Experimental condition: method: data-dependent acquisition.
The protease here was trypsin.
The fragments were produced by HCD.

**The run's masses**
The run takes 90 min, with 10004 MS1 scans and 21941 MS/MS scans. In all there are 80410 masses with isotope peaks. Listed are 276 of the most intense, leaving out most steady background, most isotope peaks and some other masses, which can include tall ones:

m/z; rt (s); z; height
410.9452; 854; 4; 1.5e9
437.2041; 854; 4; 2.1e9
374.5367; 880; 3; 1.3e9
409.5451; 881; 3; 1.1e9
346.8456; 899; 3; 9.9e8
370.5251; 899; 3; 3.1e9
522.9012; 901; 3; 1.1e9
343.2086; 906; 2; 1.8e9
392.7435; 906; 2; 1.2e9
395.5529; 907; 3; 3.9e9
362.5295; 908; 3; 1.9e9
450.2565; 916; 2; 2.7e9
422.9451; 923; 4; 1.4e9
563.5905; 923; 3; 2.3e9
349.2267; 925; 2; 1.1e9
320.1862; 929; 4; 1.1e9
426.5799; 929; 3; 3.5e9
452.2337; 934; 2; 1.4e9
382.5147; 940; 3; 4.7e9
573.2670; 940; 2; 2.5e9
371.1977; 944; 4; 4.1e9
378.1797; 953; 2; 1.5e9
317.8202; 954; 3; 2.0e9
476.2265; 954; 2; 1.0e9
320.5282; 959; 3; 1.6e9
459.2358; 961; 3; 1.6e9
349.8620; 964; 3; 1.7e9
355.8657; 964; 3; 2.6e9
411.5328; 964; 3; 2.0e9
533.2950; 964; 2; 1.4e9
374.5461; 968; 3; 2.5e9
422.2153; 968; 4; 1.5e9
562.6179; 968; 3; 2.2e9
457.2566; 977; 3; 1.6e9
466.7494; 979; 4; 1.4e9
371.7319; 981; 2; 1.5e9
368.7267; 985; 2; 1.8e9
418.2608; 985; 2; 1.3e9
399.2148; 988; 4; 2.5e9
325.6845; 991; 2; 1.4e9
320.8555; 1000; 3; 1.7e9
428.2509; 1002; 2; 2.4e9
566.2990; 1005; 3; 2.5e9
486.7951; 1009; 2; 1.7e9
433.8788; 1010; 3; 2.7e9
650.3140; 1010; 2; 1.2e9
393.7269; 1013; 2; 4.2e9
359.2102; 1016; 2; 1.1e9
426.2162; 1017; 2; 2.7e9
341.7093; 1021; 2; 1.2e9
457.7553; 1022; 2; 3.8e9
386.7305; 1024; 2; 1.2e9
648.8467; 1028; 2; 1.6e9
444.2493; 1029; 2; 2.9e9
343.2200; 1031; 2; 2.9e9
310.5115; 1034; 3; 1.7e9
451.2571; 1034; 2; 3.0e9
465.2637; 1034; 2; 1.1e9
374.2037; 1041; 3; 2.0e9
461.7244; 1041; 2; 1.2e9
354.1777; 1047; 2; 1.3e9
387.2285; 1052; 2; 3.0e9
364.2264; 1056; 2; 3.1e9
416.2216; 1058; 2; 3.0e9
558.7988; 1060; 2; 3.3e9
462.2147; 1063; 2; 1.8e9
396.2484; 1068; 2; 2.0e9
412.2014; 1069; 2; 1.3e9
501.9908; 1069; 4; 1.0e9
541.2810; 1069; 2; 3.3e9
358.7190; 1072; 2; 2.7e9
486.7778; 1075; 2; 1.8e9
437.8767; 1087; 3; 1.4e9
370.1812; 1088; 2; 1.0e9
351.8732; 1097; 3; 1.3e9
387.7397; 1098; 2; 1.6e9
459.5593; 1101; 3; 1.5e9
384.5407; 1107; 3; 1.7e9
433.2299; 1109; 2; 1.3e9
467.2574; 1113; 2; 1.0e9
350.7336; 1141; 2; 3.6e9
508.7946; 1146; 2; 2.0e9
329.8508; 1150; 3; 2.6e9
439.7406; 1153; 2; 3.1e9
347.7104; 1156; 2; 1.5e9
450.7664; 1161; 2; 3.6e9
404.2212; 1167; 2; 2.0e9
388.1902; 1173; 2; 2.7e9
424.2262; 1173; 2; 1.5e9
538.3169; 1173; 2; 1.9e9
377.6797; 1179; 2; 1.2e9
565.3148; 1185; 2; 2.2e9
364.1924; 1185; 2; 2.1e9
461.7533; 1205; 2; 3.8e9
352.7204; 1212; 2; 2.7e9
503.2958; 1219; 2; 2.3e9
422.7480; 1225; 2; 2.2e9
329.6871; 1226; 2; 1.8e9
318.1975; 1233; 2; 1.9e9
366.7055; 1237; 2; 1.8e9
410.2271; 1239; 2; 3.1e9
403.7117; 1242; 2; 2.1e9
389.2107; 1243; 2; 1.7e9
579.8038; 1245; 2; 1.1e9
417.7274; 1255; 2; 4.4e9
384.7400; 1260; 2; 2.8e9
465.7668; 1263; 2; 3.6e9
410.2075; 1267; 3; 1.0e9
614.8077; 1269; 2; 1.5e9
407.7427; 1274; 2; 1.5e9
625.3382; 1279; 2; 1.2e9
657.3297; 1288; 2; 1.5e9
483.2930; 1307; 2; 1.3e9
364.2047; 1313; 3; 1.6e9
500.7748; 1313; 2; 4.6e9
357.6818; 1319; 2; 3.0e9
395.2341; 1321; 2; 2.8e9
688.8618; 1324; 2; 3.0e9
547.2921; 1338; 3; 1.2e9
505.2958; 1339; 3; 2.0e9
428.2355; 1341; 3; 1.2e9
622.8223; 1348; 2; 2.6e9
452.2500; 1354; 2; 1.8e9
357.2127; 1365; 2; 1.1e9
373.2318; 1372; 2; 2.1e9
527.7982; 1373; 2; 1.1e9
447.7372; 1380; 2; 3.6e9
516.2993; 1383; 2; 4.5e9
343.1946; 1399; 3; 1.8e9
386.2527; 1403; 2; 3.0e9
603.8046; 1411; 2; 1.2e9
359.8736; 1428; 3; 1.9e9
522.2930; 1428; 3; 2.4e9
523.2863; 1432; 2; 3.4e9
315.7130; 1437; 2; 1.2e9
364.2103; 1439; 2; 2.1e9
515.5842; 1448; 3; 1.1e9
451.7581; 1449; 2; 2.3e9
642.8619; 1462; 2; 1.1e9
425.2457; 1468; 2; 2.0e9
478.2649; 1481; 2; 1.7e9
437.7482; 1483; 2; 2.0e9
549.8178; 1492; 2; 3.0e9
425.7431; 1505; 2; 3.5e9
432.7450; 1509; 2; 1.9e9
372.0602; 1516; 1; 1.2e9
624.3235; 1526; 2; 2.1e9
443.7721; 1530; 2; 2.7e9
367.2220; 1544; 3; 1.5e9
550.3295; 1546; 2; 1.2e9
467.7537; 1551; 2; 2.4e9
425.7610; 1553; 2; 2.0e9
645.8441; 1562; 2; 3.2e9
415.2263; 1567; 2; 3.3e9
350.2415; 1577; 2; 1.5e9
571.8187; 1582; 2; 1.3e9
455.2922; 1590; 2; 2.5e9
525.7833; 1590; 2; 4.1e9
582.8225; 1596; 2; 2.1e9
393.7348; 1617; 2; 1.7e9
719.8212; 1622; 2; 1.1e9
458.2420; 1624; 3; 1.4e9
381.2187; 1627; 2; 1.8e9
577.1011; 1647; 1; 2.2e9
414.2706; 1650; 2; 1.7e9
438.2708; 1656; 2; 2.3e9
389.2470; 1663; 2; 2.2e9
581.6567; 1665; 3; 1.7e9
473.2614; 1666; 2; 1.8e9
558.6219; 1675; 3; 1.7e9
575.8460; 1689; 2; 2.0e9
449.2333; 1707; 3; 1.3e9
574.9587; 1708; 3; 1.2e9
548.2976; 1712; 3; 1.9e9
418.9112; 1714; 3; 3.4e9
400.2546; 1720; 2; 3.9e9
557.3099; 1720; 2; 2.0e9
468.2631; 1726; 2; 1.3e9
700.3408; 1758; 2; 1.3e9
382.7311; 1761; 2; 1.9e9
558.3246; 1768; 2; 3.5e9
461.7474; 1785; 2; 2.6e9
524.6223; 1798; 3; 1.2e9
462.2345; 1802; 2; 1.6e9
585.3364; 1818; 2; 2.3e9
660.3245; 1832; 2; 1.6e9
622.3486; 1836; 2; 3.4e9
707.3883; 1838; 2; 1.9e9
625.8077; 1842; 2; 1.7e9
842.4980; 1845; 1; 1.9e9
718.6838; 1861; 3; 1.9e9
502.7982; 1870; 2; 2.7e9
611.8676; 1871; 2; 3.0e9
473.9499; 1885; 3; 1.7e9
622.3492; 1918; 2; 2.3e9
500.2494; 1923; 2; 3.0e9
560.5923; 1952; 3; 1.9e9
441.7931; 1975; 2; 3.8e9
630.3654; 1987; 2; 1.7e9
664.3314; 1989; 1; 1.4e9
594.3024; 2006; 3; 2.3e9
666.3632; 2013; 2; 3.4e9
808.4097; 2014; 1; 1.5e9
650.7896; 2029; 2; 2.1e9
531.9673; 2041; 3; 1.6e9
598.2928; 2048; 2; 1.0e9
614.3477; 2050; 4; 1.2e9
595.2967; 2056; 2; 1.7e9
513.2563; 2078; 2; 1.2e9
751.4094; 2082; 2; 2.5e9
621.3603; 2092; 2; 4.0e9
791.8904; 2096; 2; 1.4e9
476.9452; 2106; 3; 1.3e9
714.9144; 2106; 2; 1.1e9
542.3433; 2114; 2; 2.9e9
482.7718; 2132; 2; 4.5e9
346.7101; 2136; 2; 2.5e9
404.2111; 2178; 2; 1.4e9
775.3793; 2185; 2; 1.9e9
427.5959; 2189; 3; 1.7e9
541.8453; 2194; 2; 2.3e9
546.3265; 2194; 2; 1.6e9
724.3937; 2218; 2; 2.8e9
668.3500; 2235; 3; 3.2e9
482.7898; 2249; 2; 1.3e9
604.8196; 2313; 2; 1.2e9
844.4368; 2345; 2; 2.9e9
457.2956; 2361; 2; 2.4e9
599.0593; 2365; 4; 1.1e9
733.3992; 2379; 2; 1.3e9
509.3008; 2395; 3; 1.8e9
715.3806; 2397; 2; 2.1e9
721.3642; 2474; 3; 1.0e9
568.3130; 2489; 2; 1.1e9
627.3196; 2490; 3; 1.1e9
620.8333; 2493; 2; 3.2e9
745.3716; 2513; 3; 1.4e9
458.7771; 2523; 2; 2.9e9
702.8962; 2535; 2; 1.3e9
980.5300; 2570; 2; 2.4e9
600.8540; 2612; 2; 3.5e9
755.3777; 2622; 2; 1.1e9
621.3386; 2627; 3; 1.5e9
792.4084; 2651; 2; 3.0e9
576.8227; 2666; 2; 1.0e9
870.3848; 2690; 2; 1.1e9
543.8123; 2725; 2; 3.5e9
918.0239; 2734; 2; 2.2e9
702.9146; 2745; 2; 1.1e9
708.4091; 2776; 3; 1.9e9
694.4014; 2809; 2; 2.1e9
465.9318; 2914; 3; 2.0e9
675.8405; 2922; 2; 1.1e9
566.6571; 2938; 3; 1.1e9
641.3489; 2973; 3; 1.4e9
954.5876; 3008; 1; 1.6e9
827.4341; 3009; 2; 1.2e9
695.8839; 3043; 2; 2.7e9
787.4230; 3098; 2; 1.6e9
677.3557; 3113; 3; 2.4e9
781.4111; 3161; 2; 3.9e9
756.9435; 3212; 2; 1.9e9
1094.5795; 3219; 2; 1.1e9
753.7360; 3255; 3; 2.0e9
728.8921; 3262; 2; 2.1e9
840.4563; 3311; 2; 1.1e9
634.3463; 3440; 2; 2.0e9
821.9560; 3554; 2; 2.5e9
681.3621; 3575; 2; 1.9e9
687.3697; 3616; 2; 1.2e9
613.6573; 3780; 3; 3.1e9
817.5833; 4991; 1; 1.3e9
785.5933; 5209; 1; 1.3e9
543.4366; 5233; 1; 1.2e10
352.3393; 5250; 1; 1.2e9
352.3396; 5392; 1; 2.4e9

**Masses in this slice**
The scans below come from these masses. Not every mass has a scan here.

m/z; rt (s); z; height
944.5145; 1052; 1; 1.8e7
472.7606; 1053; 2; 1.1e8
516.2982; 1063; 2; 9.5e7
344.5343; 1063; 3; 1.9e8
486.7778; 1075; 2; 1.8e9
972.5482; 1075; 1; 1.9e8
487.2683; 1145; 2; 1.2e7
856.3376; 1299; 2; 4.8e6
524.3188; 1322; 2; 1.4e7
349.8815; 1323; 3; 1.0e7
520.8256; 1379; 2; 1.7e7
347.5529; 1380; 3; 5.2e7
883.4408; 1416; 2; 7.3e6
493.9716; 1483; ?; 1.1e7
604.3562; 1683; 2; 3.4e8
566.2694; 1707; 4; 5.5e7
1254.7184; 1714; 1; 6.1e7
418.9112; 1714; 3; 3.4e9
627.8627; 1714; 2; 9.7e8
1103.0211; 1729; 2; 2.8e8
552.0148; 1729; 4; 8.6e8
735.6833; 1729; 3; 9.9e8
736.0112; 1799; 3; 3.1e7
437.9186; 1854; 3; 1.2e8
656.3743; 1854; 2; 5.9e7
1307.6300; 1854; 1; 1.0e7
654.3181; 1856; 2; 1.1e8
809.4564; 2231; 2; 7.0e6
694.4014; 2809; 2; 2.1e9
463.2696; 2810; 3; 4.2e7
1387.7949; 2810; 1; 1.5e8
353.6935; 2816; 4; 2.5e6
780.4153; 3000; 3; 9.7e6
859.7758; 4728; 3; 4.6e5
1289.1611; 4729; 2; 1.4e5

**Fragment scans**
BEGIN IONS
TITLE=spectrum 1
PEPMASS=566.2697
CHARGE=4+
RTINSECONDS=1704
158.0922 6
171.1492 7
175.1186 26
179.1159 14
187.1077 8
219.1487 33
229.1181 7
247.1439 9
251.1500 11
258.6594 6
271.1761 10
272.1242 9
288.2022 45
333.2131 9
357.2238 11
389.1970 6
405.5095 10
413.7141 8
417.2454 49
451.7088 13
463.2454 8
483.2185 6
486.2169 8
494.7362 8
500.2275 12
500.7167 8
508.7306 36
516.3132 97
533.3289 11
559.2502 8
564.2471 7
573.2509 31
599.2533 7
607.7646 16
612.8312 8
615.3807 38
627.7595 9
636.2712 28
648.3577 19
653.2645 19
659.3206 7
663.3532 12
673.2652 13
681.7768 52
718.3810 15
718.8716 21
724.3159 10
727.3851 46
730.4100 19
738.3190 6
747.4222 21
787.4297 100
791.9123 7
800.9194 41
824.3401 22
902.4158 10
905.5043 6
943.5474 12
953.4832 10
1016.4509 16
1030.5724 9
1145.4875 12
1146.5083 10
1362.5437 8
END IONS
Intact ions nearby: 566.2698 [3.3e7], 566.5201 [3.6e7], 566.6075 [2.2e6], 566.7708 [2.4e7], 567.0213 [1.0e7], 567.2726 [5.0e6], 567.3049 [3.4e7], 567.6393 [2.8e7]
Identified fragments: y1-NH3 at 158.09, y1 at 175.12, int(VE) at 229.12, b2 at 251.15, y4++ at 258.66, y2-NH3 at 271.18, int(GDV) at 272.12, y2 at 288.20, y3 at 417.25, b7++ at 451.71, b8++ at 508.73, y4 at 516.31, b9-H2O++ at 564.25, b9++ at 573.25, y5 at 615.38, b10++ at 653.26, b5 at 659.32, b11-NH3++ at 673.27, b11++ at 681.78, y6 at 730.41, b12++ at 738.32, y7 at 787.43, b14++ at 824.34, b7 at 902.42, b8 at 1016.45, b9 at 1145.49, b11 at 1362.54
Potential peptides:
1. LHVH[+57.0215]DENNEC[+57.0215]GIGDVVEIR: 0.45
2. LHVHD[+57.0215]ENNEC[+57.0215]GIGDVVEIR: 0.15
3. something else: 0.40

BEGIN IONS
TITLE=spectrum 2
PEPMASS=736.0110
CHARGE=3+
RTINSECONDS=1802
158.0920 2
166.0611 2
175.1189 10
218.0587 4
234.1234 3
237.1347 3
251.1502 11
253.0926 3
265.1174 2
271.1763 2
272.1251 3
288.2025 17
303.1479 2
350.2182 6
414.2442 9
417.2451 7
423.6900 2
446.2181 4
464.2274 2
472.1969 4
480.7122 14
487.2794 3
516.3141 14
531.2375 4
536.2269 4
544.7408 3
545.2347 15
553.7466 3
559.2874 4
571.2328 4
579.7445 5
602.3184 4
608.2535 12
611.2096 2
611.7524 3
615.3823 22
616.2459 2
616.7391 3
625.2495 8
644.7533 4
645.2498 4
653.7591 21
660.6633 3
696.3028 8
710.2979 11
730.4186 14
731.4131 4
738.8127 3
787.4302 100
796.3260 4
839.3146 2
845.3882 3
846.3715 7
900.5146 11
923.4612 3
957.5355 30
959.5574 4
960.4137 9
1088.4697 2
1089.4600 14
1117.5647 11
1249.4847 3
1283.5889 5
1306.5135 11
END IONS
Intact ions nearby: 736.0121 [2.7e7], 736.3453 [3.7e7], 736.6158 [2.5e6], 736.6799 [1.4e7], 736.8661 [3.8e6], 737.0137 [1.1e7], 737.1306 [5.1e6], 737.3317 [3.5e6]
Identified fragments: y1-NH3 at 158.09, y1 at 175.12, int(C[+57.0215]G) at 218.06, int(HV) at 237.13, b2 at 251.15, int(HD) at 253.09, y2-NH3 at 271.18, int(GDV) at 272.13, y2 at 288.20, b3 at 350.22, y3 at 417.25, b7++ at 423.69, b8-NH3++ at 472.20, b8++ at 480.71, b4 at 487.28, y4 at 516.31, b9-H2O++ at 536.23, b9++ at 545.23, y10++ at 559.29, y5 at 615.38, b10-H2O++ at 616.25, b10-NH3++ at 616.74, b10++ at 625.25, b11-H2O++ at 644.75, b11-NH3++ at 645.25, b11++ at 653.76, b12++ at 710.30, b13++ at 738.81, y7 at 787.43, b14++ at 796.33, b7 at 846.37, y8 at 900.51, y9 at 957.54, b8 at 960.41, b9 at 1089.46, y10 at 1117.56, b10 at 1249.48, b11 at 1306.51
Potential peptides:
1. LHVHDEN[+0.9840]NEC[+57.0215]GIGDVVEIR: 0.75
2. LHVHDENN[+0.9840]EC[+57.0215]GIGDVVEIR: 0.15

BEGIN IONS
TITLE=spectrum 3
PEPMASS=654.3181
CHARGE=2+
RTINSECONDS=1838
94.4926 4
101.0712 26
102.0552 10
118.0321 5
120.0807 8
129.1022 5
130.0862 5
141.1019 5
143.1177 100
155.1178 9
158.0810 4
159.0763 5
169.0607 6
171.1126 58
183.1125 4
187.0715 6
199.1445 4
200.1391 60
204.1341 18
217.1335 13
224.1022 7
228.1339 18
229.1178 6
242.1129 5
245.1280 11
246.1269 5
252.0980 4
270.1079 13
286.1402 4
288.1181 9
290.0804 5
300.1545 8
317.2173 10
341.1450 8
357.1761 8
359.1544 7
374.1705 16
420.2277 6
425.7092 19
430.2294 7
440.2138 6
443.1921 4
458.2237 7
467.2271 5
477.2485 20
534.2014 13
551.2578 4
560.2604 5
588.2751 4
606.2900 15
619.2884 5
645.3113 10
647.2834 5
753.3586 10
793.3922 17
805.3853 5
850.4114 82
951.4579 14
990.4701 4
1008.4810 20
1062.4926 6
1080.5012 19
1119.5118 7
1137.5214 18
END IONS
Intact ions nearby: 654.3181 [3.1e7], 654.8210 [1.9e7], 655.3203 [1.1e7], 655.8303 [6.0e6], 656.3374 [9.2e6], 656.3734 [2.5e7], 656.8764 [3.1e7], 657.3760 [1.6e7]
Identified fragments: no assignments
Potential peptides: no confident match

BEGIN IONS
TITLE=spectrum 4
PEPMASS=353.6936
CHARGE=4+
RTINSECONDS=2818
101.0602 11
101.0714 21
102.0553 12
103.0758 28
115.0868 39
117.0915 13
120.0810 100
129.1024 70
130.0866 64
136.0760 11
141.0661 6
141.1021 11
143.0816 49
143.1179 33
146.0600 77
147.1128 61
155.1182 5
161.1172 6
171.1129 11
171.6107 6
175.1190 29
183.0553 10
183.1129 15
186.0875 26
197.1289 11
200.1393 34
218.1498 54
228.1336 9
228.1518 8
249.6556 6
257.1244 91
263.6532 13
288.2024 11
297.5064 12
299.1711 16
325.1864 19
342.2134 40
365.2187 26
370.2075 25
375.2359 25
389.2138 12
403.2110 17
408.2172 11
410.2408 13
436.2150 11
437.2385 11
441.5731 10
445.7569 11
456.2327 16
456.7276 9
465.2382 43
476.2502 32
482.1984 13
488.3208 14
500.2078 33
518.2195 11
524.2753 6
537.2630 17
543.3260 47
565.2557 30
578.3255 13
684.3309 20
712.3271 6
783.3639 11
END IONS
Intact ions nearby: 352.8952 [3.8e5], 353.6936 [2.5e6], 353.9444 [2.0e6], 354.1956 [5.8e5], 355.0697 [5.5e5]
Identified fragments: Q immonium at 101.07, a2 at 115.09, F immonium at 120.08, y1-H2O at 129.10, y1-NH3 at 130.09, b2 at 143.08, int(IG-CO) at 143.12, y1 at 147.11, int(IG) at 171.11, y3++ at 183.11, int(AN) at 186.09, y2-H2O at 200.14, y2 at 218.15, int(NI) at 228.13, b3 at 257.12, int(ANI) at 299.17, a4 at 342.21, y3 at 365.22, b4 at 370.21, y8-H2O++ at 456.23, y8-NH3++ at 456.73, y8++ at 465.24, y4-H2O at 500.21, y4 at 518.22, y10++ at 578.33
Potential peptides:
1. AANIIGIQIEFAK plus an aluminium ion in place of three protons (+23.958 Da), site not determined: 0.90

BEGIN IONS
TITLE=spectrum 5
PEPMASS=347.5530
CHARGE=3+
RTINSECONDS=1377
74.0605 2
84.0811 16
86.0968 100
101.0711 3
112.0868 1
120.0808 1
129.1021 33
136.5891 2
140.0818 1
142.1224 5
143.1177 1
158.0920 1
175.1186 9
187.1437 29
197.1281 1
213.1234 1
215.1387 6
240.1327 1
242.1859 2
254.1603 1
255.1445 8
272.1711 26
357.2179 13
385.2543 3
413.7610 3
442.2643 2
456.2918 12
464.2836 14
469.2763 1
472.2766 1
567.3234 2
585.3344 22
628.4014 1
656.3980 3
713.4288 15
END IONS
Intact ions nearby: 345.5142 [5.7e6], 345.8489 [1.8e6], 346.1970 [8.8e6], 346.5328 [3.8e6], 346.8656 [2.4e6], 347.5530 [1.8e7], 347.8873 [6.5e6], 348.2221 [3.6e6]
Identified fragments: T immonium at 74.06, K-NH3 immonium at 84.08, L/I immonium at 86.10, R-NH3 immonium at 112.09, y2++ at 136.59, y1-NH3 at 158.09, y1 at 175.12, a2 at 187.14, b2-H2O at 197.13, b2 at 215.14, int(IK) at 242.19, y2-H2O at 254.16, y2-NH3 at 255.14, y2 at 272.17, y6++ at 357.22, y3 at 385.25, y7++ at 413.76, int(IKEA) at 442.26, y4 at 456.29, y8++ at 464.28, int(TIKE) at 472.28, y5-H2O at 567.32, y5 at 585.33, a6 at 628.40, b6 at 656.40, y6 at 713.43
Potential peptides:
1. ITIKEAIPR: 0.99

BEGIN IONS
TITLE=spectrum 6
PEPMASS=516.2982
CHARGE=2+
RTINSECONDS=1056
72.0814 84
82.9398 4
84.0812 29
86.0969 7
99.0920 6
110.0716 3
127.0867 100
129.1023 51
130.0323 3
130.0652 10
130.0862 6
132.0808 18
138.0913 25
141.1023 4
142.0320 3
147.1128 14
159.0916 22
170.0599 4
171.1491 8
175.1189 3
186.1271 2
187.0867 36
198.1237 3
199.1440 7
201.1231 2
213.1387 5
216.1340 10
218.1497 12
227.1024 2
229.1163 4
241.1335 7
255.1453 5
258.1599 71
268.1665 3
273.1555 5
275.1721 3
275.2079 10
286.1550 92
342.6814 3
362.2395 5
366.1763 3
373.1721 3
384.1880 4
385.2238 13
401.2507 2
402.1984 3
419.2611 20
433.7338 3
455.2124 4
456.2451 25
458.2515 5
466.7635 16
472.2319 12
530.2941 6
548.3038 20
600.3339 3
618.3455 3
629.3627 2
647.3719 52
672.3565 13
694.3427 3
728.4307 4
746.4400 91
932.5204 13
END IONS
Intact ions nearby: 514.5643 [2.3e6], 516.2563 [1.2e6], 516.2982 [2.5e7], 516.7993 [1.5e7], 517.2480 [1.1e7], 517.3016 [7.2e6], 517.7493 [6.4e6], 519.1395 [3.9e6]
Identified fragments: V immonium at 72.08, K-NH3 immonium at 84.08, y1-H2O at 129.10, y1-NH3 at 130.09, y1 at 147.11, W immonium at 159.09, int(VV-CO) at 171.15, int(SK-H2O) at 198.12, int(VV) at 199.14, int(VE-CO) at 201.12, int(SK) at 216.13, int(VE) at 229.12, int(GSK-H2O) at 255.15, a2 at 258.16, int(GSK) at 273.16, y2 at 275.21, b2 at 286.16, y3 at 362.24, int(VEGS) at 373.17, b3 at 385.22, y4-H2O at 401.25, int(EGSK) at 402.20, y4 at 419.26, y8-NH3++ at 458.25, y8++ at 466.76, y5-H2O at 530.29, y5 at 548.30, y6-H2O at 629.36, y6 at 647.37, y7-H2O at 728.43, y7 at 746.44, y8 at 932.52
Potential peptides:
1. VWVVEGSKK: 0.99

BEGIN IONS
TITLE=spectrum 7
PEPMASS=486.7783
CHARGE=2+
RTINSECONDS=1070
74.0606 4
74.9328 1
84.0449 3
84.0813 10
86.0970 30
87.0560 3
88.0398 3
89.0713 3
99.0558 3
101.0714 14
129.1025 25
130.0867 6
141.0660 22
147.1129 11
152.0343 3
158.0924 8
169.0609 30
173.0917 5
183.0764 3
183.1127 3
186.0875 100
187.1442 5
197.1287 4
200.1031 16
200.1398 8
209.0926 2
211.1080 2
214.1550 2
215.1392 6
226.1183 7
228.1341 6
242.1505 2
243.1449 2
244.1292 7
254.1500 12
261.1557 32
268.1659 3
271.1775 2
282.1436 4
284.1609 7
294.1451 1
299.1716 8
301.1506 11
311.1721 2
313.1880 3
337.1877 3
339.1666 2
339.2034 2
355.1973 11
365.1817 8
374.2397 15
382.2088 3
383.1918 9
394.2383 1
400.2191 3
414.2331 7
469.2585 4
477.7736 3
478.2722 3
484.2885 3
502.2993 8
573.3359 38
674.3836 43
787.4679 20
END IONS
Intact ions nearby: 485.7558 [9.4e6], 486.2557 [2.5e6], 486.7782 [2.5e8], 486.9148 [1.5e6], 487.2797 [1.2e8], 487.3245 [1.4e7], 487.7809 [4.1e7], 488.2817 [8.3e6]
Identified fragments: T immonium at 74.06, Q-NH3 immonium at 84.04, K-NH3 immonium at 84.08, L/I immonium at 86.10, N immonium at 87.06, Q immonium at 101.07, y1-H2O at 129.10, y1-NH3 at 130.09, y1 at 147.11, a2 at 158.09, b2-NH3 at 169.06, int(TA) at 173.09, b2 at 186.09, int(LT-CO) at 187.14, int(LT-H2O) at 197.13, int(AQ) at 200.10, int(NL-CO) at 200.14, int(QI-CO) at 214.16, int(LT) at 215.14, int(NL) at 228.13, int(QI) at 242.15, y2-H2O at 243.14, y2-NH3 at 244.13, y2 at 261.16, a3 at 271.18, b3-NH3 at 282.14, b3 at 299.17, int(TAQ) at 301.15, int(AQI) at 313.19, y3 at 374.24, b4-H2O at 382.21, b4-NH3 at 383.19, y7++ at 394.24, b4 at 400.22, int(LTAQ) at 414.23, prec-H2O++ at 477.77, prec-H2O++ 13C at 478.27, y4-H2O at 484.29, y4 at 502.30, y5 at 573.34, y6 at 674.38, y7 at 787.47
Potential peptides:
1. ANLTAQINK: 0.99

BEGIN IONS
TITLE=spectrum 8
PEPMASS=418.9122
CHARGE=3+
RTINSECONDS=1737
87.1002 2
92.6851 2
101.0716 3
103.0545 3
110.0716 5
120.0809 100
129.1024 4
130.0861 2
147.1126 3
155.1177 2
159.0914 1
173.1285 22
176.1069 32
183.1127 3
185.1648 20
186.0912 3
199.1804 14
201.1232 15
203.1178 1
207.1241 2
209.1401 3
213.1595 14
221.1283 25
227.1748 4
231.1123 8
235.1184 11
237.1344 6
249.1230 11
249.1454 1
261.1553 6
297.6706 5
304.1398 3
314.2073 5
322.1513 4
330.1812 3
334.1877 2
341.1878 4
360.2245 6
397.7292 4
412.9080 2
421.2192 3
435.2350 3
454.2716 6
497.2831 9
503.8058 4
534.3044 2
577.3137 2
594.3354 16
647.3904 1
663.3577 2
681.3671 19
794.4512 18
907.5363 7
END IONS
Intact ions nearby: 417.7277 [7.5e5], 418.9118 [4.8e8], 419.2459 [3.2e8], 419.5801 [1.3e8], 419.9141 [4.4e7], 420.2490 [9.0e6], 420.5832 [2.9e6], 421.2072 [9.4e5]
Identified fragments: H immonium at 110.07, F immonium at 120.08, y1-H2O at 129.10, y1-NH3 at 130.09, y1 at 147.11, int(TV-CO) at 173.13, int(TV-H2O) at 183.11, int(VL-CO) at 185.16, int(LI-CO) at 199.18, int(TV) at 201.12, int(PH-CO) at 207.12, int(HV-CO) at 209.14, int(VL) at 213.16, a2 at 221.13, int(LI) at 227.17, b2-H2O at 231.11, int(PH) at 235.12, int(HV) at 237.13, b2 at 249.12, y4++ at 249.15, y2 at 261.16, y5++ at 297.67, int(SPH-H2O) at 304.14, int(TVL) at 314.21, int(SPH) at 322.15, b3-H2O at 330.18, int(PHV) at 334.19, y6++ at 341.19, y3 at 360.22, y7++ at 397.73, prec-H2O+++ at 412.91, int(SPHV) at 421.22, int(ISPH) at 435.24, y8++ at 454.27, y4 at 497.28, y9++ at 503.81, y5-NH3 at 577.31, y5 at 594.34, y6-H2O at 663.36, y6 at 681.37, y7 at 794.45, y8 at 907.54
Potential peptides:
1. FTVLISPHVNK: 0.99

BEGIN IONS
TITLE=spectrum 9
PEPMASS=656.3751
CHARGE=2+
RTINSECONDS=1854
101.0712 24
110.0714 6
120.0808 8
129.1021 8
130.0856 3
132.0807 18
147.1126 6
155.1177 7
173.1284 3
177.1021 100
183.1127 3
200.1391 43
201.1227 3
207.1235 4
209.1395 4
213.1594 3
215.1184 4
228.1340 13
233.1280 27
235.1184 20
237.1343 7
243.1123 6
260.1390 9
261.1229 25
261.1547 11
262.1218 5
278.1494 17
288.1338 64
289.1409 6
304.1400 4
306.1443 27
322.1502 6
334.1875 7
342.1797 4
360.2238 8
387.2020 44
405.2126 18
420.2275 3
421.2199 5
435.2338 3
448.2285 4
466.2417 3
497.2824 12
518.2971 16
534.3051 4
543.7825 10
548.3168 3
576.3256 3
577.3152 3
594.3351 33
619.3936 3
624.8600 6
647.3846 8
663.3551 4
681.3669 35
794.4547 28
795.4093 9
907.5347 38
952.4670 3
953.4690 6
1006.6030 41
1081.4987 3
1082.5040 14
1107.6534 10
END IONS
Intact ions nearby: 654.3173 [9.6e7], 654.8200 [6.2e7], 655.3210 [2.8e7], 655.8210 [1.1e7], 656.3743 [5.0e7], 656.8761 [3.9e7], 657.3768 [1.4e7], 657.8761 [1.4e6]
Against scan 8, the neutral mass is about 57.02 Da heavier. Shared peaks include scan 8's y1, y2, y3, y4, y5, y6, y7 and y8. Shifted by that mass: that scan's b2 to 306.14.
Identified fragments: H immonium at 110.07, F immonium at 120.08, y1-H2O at 129.10, y1-NH3 at 130.09, y1 at 147.11, int(TV-CO) at 173.13, a1 at 177.10, int(TV-H2O) at 183.11, int(TV) at 201.12, int(PH-CO) at 207.12, int(HV-CO) at 209.14, int(VL) at 213.16, int(PH) at 235.12, int(HV) at 237.13, y2 at 261.15, a2 at 278.15, b2-H2O at 288.13, int(SPH-H2O) at 304.14, b2 at 306.14, int(SPH) at 322.15, int(PHV) at 334.19, y3 at 360.22, b3-H2O at 387.20, b3 at 405.21, int(SPHV) at 421.22, int(ISPH) at 435.23, int(PHVN) at 448.23, y4 at 497.28, b4 at 518.30, y5 at 594.34, y6-H2O at 663.36, y6 at 681.37, y7 at 794.45, y8 at 907.53, y9 at 1006.60, y10 at 1107.65
Potential peptides:
1. [+57.0215]-FTVLISPHVNK: 0.85
2. something else: 0.15

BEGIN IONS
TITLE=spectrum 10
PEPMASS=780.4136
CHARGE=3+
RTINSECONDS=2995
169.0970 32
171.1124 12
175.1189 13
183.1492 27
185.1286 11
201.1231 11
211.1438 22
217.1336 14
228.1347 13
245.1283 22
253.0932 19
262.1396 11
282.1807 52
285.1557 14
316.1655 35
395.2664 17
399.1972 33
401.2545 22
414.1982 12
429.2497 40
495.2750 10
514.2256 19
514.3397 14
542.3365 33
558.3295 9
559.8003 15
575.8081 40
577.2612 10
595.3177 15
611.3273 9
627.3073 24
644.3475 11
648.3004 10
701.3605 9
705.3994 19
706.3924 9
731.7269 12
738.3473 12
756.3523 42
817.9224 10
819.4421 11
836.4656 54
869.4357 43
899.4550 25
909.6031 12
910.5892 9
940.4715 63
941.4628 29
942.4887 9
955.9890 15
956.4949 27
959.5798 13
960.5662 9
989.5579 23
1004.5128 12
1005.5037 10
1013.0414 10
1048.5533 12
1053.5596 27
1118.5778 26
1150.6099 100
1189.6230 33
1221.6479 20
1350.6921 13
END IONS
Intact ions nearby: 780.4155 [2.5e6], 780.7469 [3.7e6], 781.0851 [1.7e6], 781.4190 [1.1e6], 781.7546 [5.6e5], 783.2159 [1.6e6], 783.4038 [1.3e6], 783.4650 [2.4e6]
Identified fragments: int(PA) at 169.10, int(PL-CO) at 183.15, int(AI) at 185.13, int(PL) at 211.14, a2 at 217.13, int(GK[+42.0106]) at 228.13, b2 at 245.13, int(DH) at 253.09, y2 at 262.14, int(PAI) at 282.18, int(GGK[+42.0106]) at 285.16, b3 at 316.17, int(PAII) at 395.27, y3 at 399.20, a4 at 401.25, int(GGK[+42.0106]E) at 414.20, b4 at 429.25, b9++ at 495.28, y4 at 514.23, a5 at 514.34, b5 at 542.34, int(PAIIY) at 558.33, b10++ at 559.80, y10++ at 575.81, b11++ at 595.32, y11++ at 611.33, y5 at 627.31, b6 at 705.40, y6-H2O at 738.35, y6 at 756.35, y15++ at 817.92, b8 at 819.44, y7 at 869.44, y16++ at 899.46, y8 at 940.47, y17++ at 955.99, y17++ 13C at 956.49, y9 at 1053.56, b10 at 1118.58, y10 at 1150.61, b11 at 1189.62, y11 at 1221.65, y12 at 1350.69
Potential peptides:
1. FPAIIYGGK[+42.0106]EAPLAIELDHDK: 0.70
2. PFAIIYGGK[+42.0106]EAPLAIELDHDK: 0.10
3. something else: 0.20

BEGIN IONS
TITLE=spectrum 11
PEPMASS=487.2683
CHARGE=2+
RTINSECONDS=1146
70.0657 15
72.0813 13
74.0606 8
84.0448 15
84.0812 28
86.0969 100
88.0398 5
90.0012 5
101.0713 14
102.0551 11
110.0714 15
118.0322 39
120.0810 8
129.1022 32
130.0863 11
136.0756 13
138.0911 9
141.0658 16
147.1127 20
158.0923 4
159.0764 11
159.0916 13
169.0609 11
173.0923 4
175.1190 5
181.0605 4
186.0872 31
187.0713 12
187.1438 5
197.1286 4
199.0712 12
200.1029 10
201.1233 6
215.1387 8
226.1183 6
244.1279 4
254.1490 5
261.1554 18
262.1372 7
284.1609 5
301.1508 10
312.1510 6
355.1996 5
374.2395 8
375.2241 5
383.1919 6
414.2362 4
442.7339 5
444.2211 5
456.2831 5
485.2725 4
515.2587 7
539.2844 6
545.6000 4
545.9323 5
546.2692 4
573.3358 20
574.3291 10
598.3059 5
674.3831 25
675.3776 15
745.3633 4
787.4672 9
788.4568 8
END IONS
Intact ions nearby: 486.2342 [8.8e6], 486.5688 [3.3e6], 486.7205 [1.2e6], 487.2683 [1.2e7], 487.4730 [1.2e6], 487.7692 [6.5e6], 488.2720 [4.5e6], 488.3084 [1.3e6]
Relative to scan 7, the neutral mass is about 0.98 Da heavier. The peaks in common include that scan's y1, y2, y3, y5, y6 and y7. Moved by the same mass: scan 7's b2 to 187.07.
Identified fragments: T immonium at 74.06, Q-NH3 immonium at 84.04, K-NH3 immonium at 84.08, L/I immonium at 86.10, Q immonium at 101.07, y1-H2O at 129.10, y1-NH3 at 130.09, y1 at 147.11, a2 at 159.08, b2-H2O at 169.06, b2 at 187.07, y2-NH3 at 244.13, y2 at 261.16, int(TAQ) at 301.15, y3 at 374.24, b4-H2O at 383.19, int(LTAQ) at 414.24, y4-NH3 at 485.27, y5 at 573.34, y6 at 674.38, y7 at 787.47
Potential peptides:
1. AN[+0.9840]LTAQINK: 0.90

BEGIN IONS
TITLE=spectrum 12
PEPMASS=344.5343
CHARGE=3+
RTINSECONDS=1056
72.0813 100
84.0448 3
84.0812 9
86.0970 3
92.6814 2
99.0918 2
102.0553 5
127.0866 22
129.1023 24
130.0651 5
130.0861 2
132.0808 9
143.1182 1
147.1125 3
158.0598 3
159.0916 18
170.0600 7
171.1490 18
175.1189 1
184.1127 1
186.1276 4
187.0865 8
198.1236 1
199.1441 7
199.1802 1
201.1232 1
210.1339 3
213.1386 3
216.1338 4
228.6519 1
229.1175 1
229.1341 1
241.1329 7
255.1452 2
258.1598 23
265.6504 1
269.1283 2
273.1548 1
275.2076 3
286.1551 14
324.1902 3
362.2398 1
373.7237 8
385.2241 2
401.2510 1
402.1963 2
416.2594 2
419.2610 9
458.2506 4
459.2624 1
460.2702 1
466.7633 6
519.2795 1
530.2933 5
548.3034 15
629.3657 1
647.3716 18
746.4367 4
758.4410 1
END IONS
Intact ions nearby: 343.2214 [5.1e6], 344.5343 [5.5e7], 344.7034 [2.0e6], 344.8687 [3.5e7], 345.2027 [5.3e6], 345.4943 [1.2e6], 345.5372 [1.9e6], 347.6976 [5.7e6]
Same neutral mass as scan 6, in a different charge state and at about the same time. Recurring here: scan 6's y1, y2, y3, y4, y5, y6, y7 and y8++.
Identified fragments: V immonium at 72.08, E-H2O immonium at 84.04, K-NH3 immonium at 84.08, E immonium at 102.06, y1-H2O at 129.10, y1-NH3 at 130.09, y1 at 147.11, W immonium at 159.09, int(VV-CO) at 171.15, int(SK-H2O) at 198.12, int(VV) at 199.14, int(VE-CO) at 201.12, y4++ at 210.13, int(SK) at 216.13, int(VE) at 229.12, int(GSK-H2O) at 255.15, a2 at 258.16, y5-H2O++ at 265.65, int(GSK) at 273.15, y2 at 275.21, b2 at 286.16, y6++ at 324.19, y3 at 362.24, y7++ at 373.72, b3 at 385.22, y4-H2O at 401.25, int(EGSK) at 402.20, y4 at 419.26, y8-NH3++ at 458.25, y8++ at 466.76, y5-H2O at 530.29, y5 at 548.30, y6-H2O at 629.37, y6 at 647.37, y7 at 746.44
Potential peptides:
1. VWVVEGSKK: 0.99

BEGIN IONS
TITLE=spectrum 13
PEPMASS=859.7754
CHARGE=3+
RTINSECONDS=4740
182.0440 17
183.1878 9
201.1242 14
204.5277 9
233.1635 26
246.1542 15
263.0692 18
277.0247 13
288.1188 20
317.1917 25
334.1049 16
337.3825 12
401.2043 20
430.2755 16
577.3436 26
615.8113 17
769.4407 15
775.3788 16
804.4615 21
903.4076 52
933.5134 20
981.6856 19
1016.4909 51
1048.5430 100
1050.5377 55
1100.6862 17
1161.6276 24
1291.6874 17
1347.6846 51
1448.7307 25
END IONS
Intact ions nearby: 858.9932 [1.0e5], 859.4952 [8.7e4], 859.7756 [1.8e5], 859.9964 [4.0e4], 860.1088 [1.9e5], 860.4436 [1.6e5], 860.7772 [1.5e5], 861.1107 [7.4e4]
Identified fragments: y2 at 246.15, b2 at 263.07, int(TGE) at 288.12, y3 at 317.19, b3 at 334.10, int(ITGE) at 401.20, y4 at 430.28, y5 at 577.34, y7 at 804.46, b8 at 903.41, y8 at 933.51, b9 at 1016.49, y9 at 1048.54, y10 at 1161.63, y12 at 1347.68, y13 at 1448.73
Potential peptides:
1. DM[+15.9949]ALEDVLIITGELDENLFLAAR: 0.99

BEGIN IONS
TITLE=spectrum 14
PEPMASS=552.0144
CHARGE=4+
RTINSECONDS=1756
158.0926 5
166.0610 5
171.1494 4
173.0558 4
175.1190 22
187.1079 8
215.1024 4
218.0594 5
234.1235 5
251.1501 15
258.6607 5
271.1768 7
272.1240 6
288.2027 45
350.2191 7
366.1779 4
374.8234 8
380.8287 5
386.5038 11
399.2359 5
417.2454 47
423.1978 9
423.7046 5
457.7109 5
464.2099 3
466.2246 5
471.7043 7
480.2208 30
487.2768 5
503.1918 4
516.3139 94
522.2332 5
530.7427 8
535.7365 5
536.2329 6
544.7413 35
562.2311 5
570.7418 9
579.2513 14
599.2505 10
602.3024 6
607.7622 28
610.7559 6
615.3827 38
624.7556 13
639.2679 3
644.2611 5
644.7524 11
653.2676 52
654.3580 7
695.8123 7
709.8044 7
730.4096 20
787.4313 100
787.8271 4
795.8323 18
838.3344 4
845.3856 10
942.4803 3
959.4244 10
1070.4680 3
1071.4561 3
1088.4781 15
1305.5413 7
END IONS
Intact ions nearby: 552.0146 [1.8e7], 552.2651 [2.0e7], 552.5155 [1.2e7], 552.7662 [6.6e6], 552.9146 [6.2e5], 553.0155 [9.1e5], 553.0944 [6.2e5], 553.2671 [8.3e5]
Identified fragments: y1-NH3 at 158.09, int(GD) at 173.06, y1 at 175.12, int(DV-CO) at 187.11, int(DV) at 215.10, int(C[+57.0215]G) at 218.06, b2 at 251.15, y4++ at 258.66, y2-NH3 at 271.18, int(GDV) at 272.12, y2 at 288.20, b3 at 350.22, b6++ at 366.18, y3-H2O at 399.24, y3 at 417.25, b7++ at 423.20, b8-NH3++ at 471.70, b8++ at 480.22, b4 at 487.28, y4 at 516.31, b9-H2O++ at 535.74, b9-NH3++ at 536.23, b9++ at 544.74, b5 at 602.30, y5 at 615.38, b10++ at 624.76, b11-H2O++ at 644.26, b11-NH3++ at 644.75, b11++ at 653.27, b12++ at 709.80, y6 at 730.41, y7 at 787.43, b14++ at 795.83, b7 at 845.39, b8 at 959.42, b9-H2O at 1070.47, b9-NH3 at 1071.46, b9 at 1088.48
Potential peptides:
1. LHVHDENNEC[+57.0215]GIGDVVEIR: 0.99

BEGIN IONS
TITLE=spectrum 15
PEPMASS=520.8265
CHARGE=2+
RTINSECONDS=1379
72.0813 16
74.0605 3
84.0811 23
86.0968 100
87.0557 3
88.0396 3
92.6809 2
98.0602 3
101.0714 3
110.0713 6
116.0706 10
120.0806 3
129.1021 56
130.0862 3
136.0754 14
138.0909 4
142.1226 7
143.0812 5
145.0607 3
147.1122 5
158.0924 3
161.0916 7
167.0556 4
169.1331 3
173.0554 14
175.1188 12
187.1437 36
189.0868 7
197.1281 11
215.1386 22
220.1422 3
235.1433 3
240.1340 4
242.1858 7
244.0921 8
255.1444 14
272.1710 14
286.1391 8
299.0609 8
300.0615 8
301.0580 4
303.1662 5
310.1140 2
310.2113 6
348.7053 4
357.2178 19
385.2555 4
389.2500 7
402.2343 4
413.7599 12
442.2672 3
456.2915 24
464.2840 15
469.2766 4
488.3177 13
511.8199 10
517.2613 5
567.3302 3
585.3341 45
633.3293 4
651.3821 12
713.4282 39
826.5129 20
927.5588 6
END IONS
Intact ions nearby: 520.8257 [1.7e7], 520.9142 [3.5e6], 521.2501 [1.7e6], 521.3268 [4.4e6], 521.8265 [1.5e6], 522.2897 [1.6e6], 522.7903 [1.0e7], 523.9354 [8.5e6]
The same neutral mass as scan 5, in a different charge state and at about the same time. The peaks in common include scan 5's y2, y3, y4, y5, y6, y6++, y7++ and y8++.
Identified fragments: T immonium at 74.06, K-NH3 immonium at 84.08, L/I immonium at 86.10, y1-NH3 at 158.09, y1 at 175.12, a2 at 187.14, b2-H2O at 197.13, b2 at 215.14, int(IK) at 242.19, y2-NH3 at 255.14, y2 at 272.17, b3-H2O at 310.21, y6-NH3++ at 348.71, y6++ at 357.22, y3 at 385.26, y7++ at 413.76, int(IKEA) at 442.27, y4 at 456.29, y8++ at 464.28, prec-H2O++ at 511.82, y5 at 585.33, y6 at 713.43, y7 at 826.51, y8 at 927.56
Potential peptides:
1. ITIKEAIPR: 0.99

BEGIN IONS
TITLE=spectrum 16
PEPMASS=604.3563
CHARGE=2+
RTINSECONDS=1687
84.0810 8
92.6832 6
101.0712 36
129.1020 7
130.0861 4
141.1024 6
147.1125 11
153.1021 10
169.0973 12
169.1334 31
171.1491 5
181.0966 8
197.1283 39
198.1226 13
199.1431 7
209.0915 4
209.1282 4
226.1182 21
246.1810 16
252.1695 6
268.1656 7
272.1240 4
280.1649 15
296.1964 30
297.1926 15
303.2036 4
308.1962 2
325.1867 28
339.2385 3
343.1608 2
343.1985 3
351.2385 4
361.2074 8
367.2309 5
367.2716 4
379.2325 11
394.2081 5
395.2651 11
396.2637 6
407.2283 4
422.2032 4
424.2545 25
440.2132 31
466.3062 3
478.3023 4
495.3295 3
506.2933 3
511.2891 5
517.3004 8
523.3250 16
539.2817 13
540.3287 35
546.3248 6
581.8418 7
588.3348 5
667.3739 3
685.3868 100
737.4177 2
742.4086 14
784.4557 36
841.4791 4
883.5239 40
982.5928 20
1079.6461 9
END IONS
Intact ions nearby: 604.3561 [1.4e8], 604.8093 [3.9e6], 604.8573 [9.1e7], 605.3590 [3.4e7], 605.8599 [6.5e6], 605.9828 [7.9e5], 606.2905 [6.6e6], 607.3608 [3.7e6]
Identified fragments: K-NH3 immonium at 84.08, a1 at 101.07, y1-H2O at 129.10, y1-NH3 at 130.09, int(PA-CO) at 141.10, y1 at 147.11, int(PA) at 169.10, int(PV-CO) at 169.13, int(VV-CO) at 171.15, int(PV) at 197.13, a2 at 198.12, int(VV) at 199.14, b2 at 226.12, y2 at 246.18, int(VPA) at 268.17, int(GVD) at 272.12, int(PVV) at 296.20, a3 at 297.19, b3 at 325.19, int(AGVD) at 343.16, y7++ at 343.20, y3 at 361.21, int(VVPA) at 367.23, int(PVVV) at 395.27, b4 at 424.25, int(PAGVD) at 440.21, a5 at 495.33, y5 at 517.30, b5 at 523.33, int(PAGVDV) at 539.28, y11++ at 540.33, y6 at 588.33, y7-H2O at 667.37, y7 at 685.39, y8 at 784.46, y9 at 883.52, y10 at 982.59, y11 at 1079.65
Potential peptides:
1. [+57.0215]-APVVVPAGVDVK: 0.70
2. something else: 0.30

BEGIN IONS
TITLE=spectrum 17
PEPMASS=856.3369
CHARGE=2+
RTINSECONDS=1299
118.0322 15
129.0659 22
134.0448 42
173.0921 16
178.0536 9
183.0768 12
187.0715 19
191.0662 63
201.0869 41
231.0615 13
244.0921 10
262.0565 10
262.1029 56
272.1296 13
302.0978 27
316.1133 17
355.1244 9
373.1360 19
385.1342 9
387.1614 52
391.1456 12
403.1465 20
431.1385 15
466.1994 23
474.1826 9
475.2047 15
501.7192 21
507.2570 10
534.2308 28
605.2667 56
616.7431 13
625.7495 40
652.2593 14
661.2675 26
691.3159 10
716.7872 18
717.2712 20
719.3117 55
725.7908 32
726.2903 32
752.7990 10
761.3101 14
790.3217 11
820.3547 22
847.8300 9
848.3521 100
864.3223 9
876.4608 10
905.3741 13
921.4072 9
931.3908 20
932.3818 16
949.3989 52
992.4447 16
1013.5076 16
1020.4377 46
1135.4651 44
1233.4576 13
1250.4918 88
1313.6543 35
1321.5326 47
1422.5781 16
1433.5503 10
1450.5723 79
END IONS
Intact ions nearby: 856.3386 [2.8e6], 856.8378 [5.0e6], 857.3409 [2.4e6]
Identified fragments: int(AG) at 129.07, y1 at 134.04, int(TA) at 173.09, int(AE-H2O) at 183.08, int(AD) at 187.07, y2 at 191.07, int(AE) at 201.09, int(DD) at 231.06, y3-H2O at 244.09, y3 at 262.10, int(ADD) at 302.10, int(DAE) at 316.11, y4-H2O at 373.14, b3 at 387.16, y4 at 391.15, int(TADD) at 403.15, int(DDAE) at 431.14, b8-H2O++ at 466.20, b8++ at 475.20, b9-H2O++ at 501.72, b4 at 534.23, b5 at 605.27, b11-H2O++ at 616.74, b11++ at 625.75, b12-H2O++ at 652.26, b12++ at 661.27, a6 at 691.32, b13-H2O++ at 716.79, b13-NH3++ at 717.27, b6 at 719.31, b13++ at 725.79, b13++ 13C at 726.29, b14-NH3++ at 752.80, b14++ at 761.31, a7 at 820.35, prec-NH3++ at 847.83, b7 at 848.35, y9 at 864.32, a8 at 921.41, b8-H2O at 931.39, b8-NH3 at 932.38, b8 at 949.40, a9 at 992.44, b9 at 1020.44, b10 at 1135.47, b11-NH3 at 1233.46, b11 at 1250.49, b12 at 1321.53, a13 at 1422.58, b13-NH3 at 1433.55, b13 at 1450.57
Potential peptides:
1. RDDFANETADDAEAGD: 0.99

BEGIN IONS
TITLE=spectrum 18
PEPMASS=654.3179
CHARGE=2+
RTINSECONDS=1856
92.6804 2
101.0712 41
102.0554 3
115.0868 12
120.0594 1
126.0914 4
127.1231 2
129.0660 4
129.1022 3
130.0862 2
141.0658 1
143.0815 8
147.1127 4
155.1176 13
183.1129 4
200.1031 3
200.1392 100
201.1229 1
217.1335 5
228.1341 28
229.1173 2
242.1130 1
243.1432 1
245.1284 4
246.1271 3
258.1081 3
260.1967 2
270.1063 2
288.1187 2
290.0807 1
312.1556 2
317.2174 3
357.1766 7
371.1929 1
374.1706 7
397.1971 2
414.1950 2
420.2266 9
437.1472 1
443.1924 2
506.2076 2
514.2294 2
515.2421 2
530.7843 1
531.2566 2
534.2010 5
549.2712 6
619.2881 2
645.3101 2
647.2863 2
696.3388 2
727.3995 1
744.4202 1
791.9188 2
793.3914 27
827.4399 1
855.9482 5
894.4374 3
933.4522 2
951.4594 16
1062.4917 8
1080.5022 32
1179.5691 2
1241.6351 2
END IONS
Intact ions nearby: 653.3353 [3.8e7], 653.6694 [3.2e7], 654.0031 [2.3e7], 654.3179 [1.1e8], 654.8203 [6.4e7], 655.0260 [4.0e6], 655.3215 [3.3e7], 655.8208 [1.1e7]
Identified fragments: a1 at 101.07, E immonium at 102.06, b1 at 129.07, y1-H2O at 129.10, y1-NH3 at 130.09, y1 at 147.11, a2 at 200.14, int(VE-CO) at 201.12, int(PF-CO) at 217.13, b2 at 228.13, int(VE) at 229.12, int(PF) at 245.13, y2 at 260.20, int(EGT-H2O) at 270.11, int(EGT) at 288.12, int(EC[+57.0215]) at 290.08, b3 at 357.18, int(PFE) at 374.17, y6++ at 397.20, b4 at 414.20, y3 at 420.23, int(FEC[+57.0215]) at 437.15, b5 at 515.24, y4-H2O at 531.26, int(PFEC[+57.0215]) at 534.20, y4 at 549.27, prec-H2O++ at 645.31, int(PFEC[+57.0215]L) at 647.29, y5 at 696.34, y6 at 793.39, y7 at 894.44, y8-H2O at 933.45, y8 at 951.46, y9-H2O at 1062.49, y9 at 1080.50, y10 at 1179.57
Potential peptides:
1. [+57.0215]-AVEGTPFEC[+57.0215]LK: 0.85
2. something else: 0.15

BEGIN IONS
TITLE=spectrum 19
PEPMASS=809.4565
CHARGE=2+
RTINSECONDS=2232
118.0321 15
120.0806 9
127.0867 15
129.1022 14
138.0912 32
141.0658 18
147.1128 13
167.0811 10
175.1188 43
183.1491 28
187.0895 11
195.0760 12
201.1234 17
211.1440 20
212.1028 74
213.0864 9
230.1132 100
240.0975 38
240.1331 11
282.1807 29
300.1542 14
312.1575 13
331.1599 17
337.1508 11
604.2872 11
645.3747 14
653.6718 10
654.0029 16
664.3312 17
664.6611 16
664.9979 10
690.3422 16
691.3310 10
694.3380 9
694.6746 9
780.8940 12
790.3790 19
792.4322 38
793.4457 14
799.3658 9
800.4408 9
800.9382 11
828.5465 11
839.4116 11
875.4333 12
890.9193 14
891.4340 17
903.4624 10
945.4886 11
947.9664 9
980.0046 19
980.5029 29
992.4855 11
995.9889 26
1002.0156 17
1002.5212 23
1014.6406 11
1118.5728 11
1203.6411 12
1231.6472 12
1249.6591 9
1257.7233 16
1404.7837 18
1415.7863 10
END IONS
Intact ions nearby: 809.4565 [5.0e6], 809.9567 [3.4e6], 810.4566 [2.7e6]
Identified fragments: F immonium at 120.08, y1 at 175.12, b5 at 604.29, b7 at 790.38, prec-H2O++ at 800.44, prec-NH3++ at 800.94, y8 at 828.55, b8 at 903.46, y10 at 1014.64, b11 at 1118.57, b12 at 1231.65, y13 at 1257.72, y14 at 1404.78
Potential peptides:
1. [+57.0215]-RFGGESVLAGSIIVR: 0.75
2. something else: 0.25

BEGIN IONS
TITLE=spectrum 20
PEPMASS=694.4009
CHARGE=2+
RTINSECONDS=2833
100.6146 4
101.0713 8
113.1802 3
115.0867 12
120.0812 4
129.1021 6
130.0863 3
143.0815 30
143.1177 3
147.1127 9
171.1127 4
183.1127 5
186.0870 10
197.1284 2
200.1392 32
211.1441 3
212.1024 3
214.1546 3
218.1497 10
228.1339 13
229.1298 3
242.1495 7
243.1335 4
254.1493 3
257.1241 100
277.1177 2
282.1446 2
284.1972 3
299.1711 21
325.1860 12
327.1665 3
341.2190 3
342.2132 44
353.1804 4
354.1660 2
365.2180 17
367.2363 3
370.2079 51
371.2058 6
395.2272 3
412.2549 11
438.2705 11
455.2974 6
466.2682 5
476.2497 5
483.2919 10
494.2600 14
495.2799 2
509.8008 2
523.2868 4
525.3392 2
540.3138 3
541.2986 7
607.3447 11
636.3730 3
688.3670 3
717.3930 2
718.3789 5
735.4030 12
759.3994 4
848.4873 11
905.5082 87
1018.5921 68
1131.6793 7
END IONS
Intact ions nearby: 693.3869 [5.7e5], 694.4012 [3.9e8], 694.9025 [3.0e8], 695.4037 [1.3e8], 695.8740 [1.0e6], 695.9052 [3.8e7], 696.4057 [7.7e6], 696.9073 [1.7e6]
Compared with scan 4, the neutral mass is about 23.96 Da lighter. The peaks in common include that scan's b2, b3, b4, y1, y2 and y3. Shifted by that mass: that scan's y4 to 494.26.
Identified fragments: Q immonium at 101.07, a2 at 115.09, F immonium at 120.08, y1-H2O at 129.10, y1-NH3 at 130.09, b2 at 143.08, int(IG-CO) at 143.12, y1 at 147.11, int(IG) at 171.11, int(AN) at 186.09, y2-H2O at 200.14, int(IQ-CO) at 214.15, y2 at 218.15, int(NI) at 228.13, a3 at 229.13, int(IQ) at 242.15, int(IE) at 243.13, b3 at 257.12, int(EF) at 277.12, int(IIG) at 284.20, int(ANI) at 299.17, int(NII) at 341.22, a4 at 342.21, b4-NH3 at 353.18, y3 at 365.22, b4 at 370.21, int(ANII) at 412.25, a5 at 455.30, b5-NH3 at 466.27, y4-H2O at 476.25, b5 at 483.29, y4 at 494.26, y9++ at 509.80, b6-NH3 at 523.29, b6 at 540.31, y5 at 607.34, b7-NH3 at 636.37, y6-H2O at 717.39, y6-NH3 at 718.38, y6 at 735.40, y7 at 848.49, y8 at 905.51, y9 at 1018.59, y10 at 1131.68
Potential peptides:
1. AANIIGIQIEFAK: 0.99

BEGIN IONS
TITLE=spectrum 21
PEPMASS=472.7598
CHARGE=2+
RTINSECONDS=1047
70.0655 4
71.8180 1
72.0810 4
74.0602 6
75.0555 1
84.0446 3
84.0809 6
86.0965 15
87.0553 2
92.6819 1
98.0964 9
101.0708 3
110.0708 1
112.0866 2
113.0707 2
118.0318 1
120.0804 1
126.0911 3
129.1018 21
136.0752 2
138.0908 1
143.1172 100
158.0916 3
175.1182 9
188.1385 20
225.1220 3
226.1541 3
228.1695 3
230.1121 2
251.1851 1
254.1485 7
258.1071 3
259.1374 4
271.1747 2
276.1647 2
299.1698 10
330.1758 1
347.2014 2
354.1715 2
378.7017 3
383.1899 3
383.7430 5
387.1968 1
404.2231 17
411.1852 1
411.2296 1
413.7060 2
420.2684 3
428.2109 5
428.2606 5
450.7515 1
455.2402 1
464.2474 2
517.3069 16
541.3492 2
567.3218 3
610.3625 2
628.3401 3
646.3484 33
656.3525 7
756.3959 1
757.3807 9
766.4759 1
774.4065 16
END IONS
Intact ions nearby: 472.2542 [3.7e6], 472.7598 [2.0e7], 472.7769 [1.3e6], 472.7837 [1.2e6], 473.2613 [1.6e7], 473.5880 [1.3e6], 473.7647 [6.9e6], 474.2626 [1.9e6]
Identified fragments: T immonium at 74.06, E-H2O immonium at 84.04, L/I immonium at 86.10, Q immonium at 101.07, R-NH3 immonium at 112.09, a1 at 143.12, y1-NH3 at 158.09, y1 at 175.12, int(GAT) at 230.11, int(QE) at 258.11, y2-NH3 at 259.14, a2 at 271.17, y2 at 276.16, b2 at 299.17, y3-NH3 at 330.18, y3 at 347.20, y7-H2O++ at 378.70, y4-NH3 at 387.20, y4 at 404.22, b3-NH3 at 411.19, b3 at 428.21, prec-NH3++ at 464.25, y5 at 517.31, y6-H2O at 628.34, y6 at 646.35, y7-H2O at 756.40, y7-NH3 at 757.38, y7 at 774.41
Potential peptides:
1. [+57.0215]-LQELGATR: 0.90

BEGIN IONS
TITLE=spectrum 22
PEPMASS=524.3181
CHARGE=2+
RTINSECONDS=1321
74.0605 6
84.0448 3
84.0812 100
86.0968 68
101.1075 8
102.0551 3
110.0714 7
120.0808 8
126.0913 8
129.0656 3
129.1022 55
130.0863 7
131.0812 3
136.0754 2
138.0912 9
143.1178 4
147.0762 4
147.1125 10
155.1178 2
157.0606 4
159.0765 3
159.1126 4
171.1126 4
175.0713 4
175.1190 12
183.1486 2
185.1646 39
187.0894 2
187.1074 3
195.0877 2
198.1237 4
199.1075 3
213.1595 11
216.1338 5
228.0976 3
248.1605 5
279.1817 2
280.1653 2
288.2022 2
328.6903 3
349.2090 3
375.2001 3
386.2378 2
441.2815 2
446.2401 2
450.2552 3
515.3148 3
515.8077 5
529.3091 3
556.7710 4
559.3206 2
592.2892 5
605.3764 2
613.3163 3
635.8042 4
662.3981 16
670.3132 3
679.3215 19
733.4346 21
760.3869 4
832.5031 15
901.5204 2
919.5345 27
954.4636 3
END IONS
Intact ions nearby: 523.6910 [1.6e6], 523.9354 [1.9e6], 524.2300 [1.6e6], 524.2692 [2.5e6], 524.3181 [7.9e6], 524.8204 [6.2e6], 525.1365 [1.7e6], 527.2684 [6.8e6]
Identified fragments: K-NH3 immonium at 84.08, L/I immonium at 86.10, a1 at 101.11, F immonium at 120.08, K(ac)-NH3 immonium at 126.09, K(ac) immonium at 143.12, y1 at 175.12, b2-H2O at 198.12, b2-NH3 at 199.11, b2 at 216.13, y2 at 288.20, int(GFK[+42.0106]) at 375.20, b4 at 386.24, y3-NH3 at 441.28, int(AGFK[+42.0106]) at 446.24, prec-H2O++ at 515.31, prec-NH3++ at 515.81, y4 at 605.38, y5 at 662.40, y6 at 733.43, y7 at 832.50, y8-H2O at 901.52, y8 at 919.53
Potential peptides:
1. KSVAGFK[+42.0106]IR: 0.90

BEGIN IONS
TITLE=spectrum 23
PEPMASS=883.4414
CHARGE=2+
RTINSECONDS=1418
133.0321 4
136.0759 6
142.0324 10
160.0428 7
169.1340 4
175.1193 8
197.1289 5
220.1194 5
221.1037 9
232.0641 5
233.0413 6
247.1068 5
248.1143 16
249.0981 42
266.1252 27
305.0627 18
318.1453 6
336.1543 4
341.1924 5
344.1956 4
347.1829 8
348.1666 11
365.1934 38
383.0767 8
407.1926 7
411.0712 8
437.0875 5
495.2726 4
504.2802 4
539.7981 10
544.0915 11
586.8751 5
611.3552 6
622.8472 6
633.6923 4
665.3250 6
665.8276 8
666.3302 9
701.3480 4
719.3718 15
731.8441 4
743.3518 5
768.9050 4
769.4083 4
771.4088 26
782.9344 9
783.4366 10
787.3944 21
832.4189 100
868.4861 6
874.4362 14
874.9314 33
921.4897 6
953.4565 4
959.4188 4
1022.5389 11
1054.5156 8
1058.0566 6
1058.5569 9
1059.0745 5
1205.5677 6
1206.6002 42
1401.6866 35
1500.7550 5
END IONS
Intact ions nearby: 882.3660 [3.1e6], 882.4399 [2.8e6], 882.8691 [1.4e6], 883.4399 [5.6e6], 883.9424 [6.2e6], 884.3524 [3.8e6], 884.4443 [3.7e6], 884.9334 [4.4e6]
Identified fragments: b2-H2O at 248.11, b2-NH3 at 249.10, b2 at 266.13, y3 at 341.19, int(PVF) at 344.20, b3-H2O at 347.18, b3-NH3 at 348.17, b3 at 365.19, y12++ at 701.35, prec-H2O++ at 874.44, prec-NH3++ at 874.93, y8 at 959.42, y10 at 1205.57, y12 at 1401.69, y13 at 1500.76
Potential peptides:
1. QHVPVFVSDEM[+57.0215]VGHK: 0.15
2. QHVPVFVSDEMVGH[+57.0215]K: 0.10
3. QHVPVFVSD[+57.0215]EMVGHK: 0.05
4. QHVPVFVSDE[+57.0215]MVGHK: 0.05
5. something else: 0.65

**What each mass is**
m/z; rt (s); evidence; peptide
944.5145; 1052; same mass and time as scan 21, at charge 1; [+57.0215]-LQELGATR
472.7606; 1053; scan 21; [+57.0215]-LQELGATR
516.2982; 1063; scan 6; VWVVEGSKK
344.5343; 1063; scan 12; VWVVEGSKK
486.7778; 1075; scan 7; ANLTAQINK
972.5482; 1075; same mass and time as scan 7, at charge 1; ANLTAQINK
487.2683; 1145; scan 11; AN[+0.9840]LTAQINK
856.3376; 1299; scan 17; RDDFANETADDAEAGD
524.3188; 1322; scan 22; KSVAGFK[+42.0106]IR
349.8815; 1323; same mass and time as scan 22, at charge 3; KSVAGFK[+42.0106]IR
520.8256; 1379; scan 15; ITIKEAIPR
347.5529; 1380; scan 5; ITIKEAIPR
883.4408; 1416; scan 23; QHVPVFVSDEM[+57.0215]VGHK (only a guess)
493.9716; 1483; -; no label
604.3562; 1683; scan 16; [+57.0215]-APVVVPAGVDVK (uncertain)
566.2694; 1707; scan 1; LHVH[+57.0215]DENNEC[+57.0215]GIGDVVEIR (only a guess)
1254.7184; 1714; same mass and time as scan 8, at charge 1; FTVLISPHVNK
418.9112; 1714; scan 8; FTVLISPHVNK
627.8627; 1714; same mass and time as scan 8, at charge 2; FTVLISPHVNK
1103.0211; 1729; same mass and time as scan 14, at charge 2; LHVHDENNEC[+57.0215]GIGDVVEIR
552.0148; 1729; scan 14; LHVHDENNEC[+57.0215]GIGDVVEIR
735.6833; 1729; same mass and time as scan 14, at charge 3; LHVHDENNEC[+57.0215]GIGDVVEIR
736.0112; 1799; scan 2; LHVHDEN[+0.9840]NEC[+57.0215]GIGDVVEIR (site uncertain)
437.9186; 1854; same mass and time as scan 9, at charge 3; [+57.0215]-FTVLISPHVNK
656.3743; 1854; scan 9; [+57.0215]-FTVLISPHVNK
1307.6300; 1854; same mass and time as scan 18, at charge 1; [+57.0215]-AVEGTPFEC[+57.0215]LK
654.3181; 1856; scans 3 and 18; [+57.0215]-AVEGTPFEC[+57.0215]LK
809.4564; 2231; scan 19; [+57.0215]-RFGGESVLAGSIIVR (uncertain)
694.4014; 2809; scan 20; AANIIGIQIEFAK
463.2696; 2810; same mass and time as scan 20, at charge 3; AANIIGIQIEFAK
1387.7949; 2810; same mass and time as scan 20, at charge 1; AANIIGIQIEFAK
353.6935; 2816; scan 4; AANIIGIQIEFAK plus an aluminium ion in place of three protons (+23.958 Da), site not determined
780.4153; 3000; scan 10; FPAIIYGGK[+42.0106]EAPLAIELDHDK (uncertain)
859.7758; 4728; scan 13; DM[+15.9949]ALEDVLIITGELDENLFLAAR
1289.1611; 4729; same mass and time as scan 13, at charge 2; DM[+15.9949]ALEDVLIITGELDENLFLAAR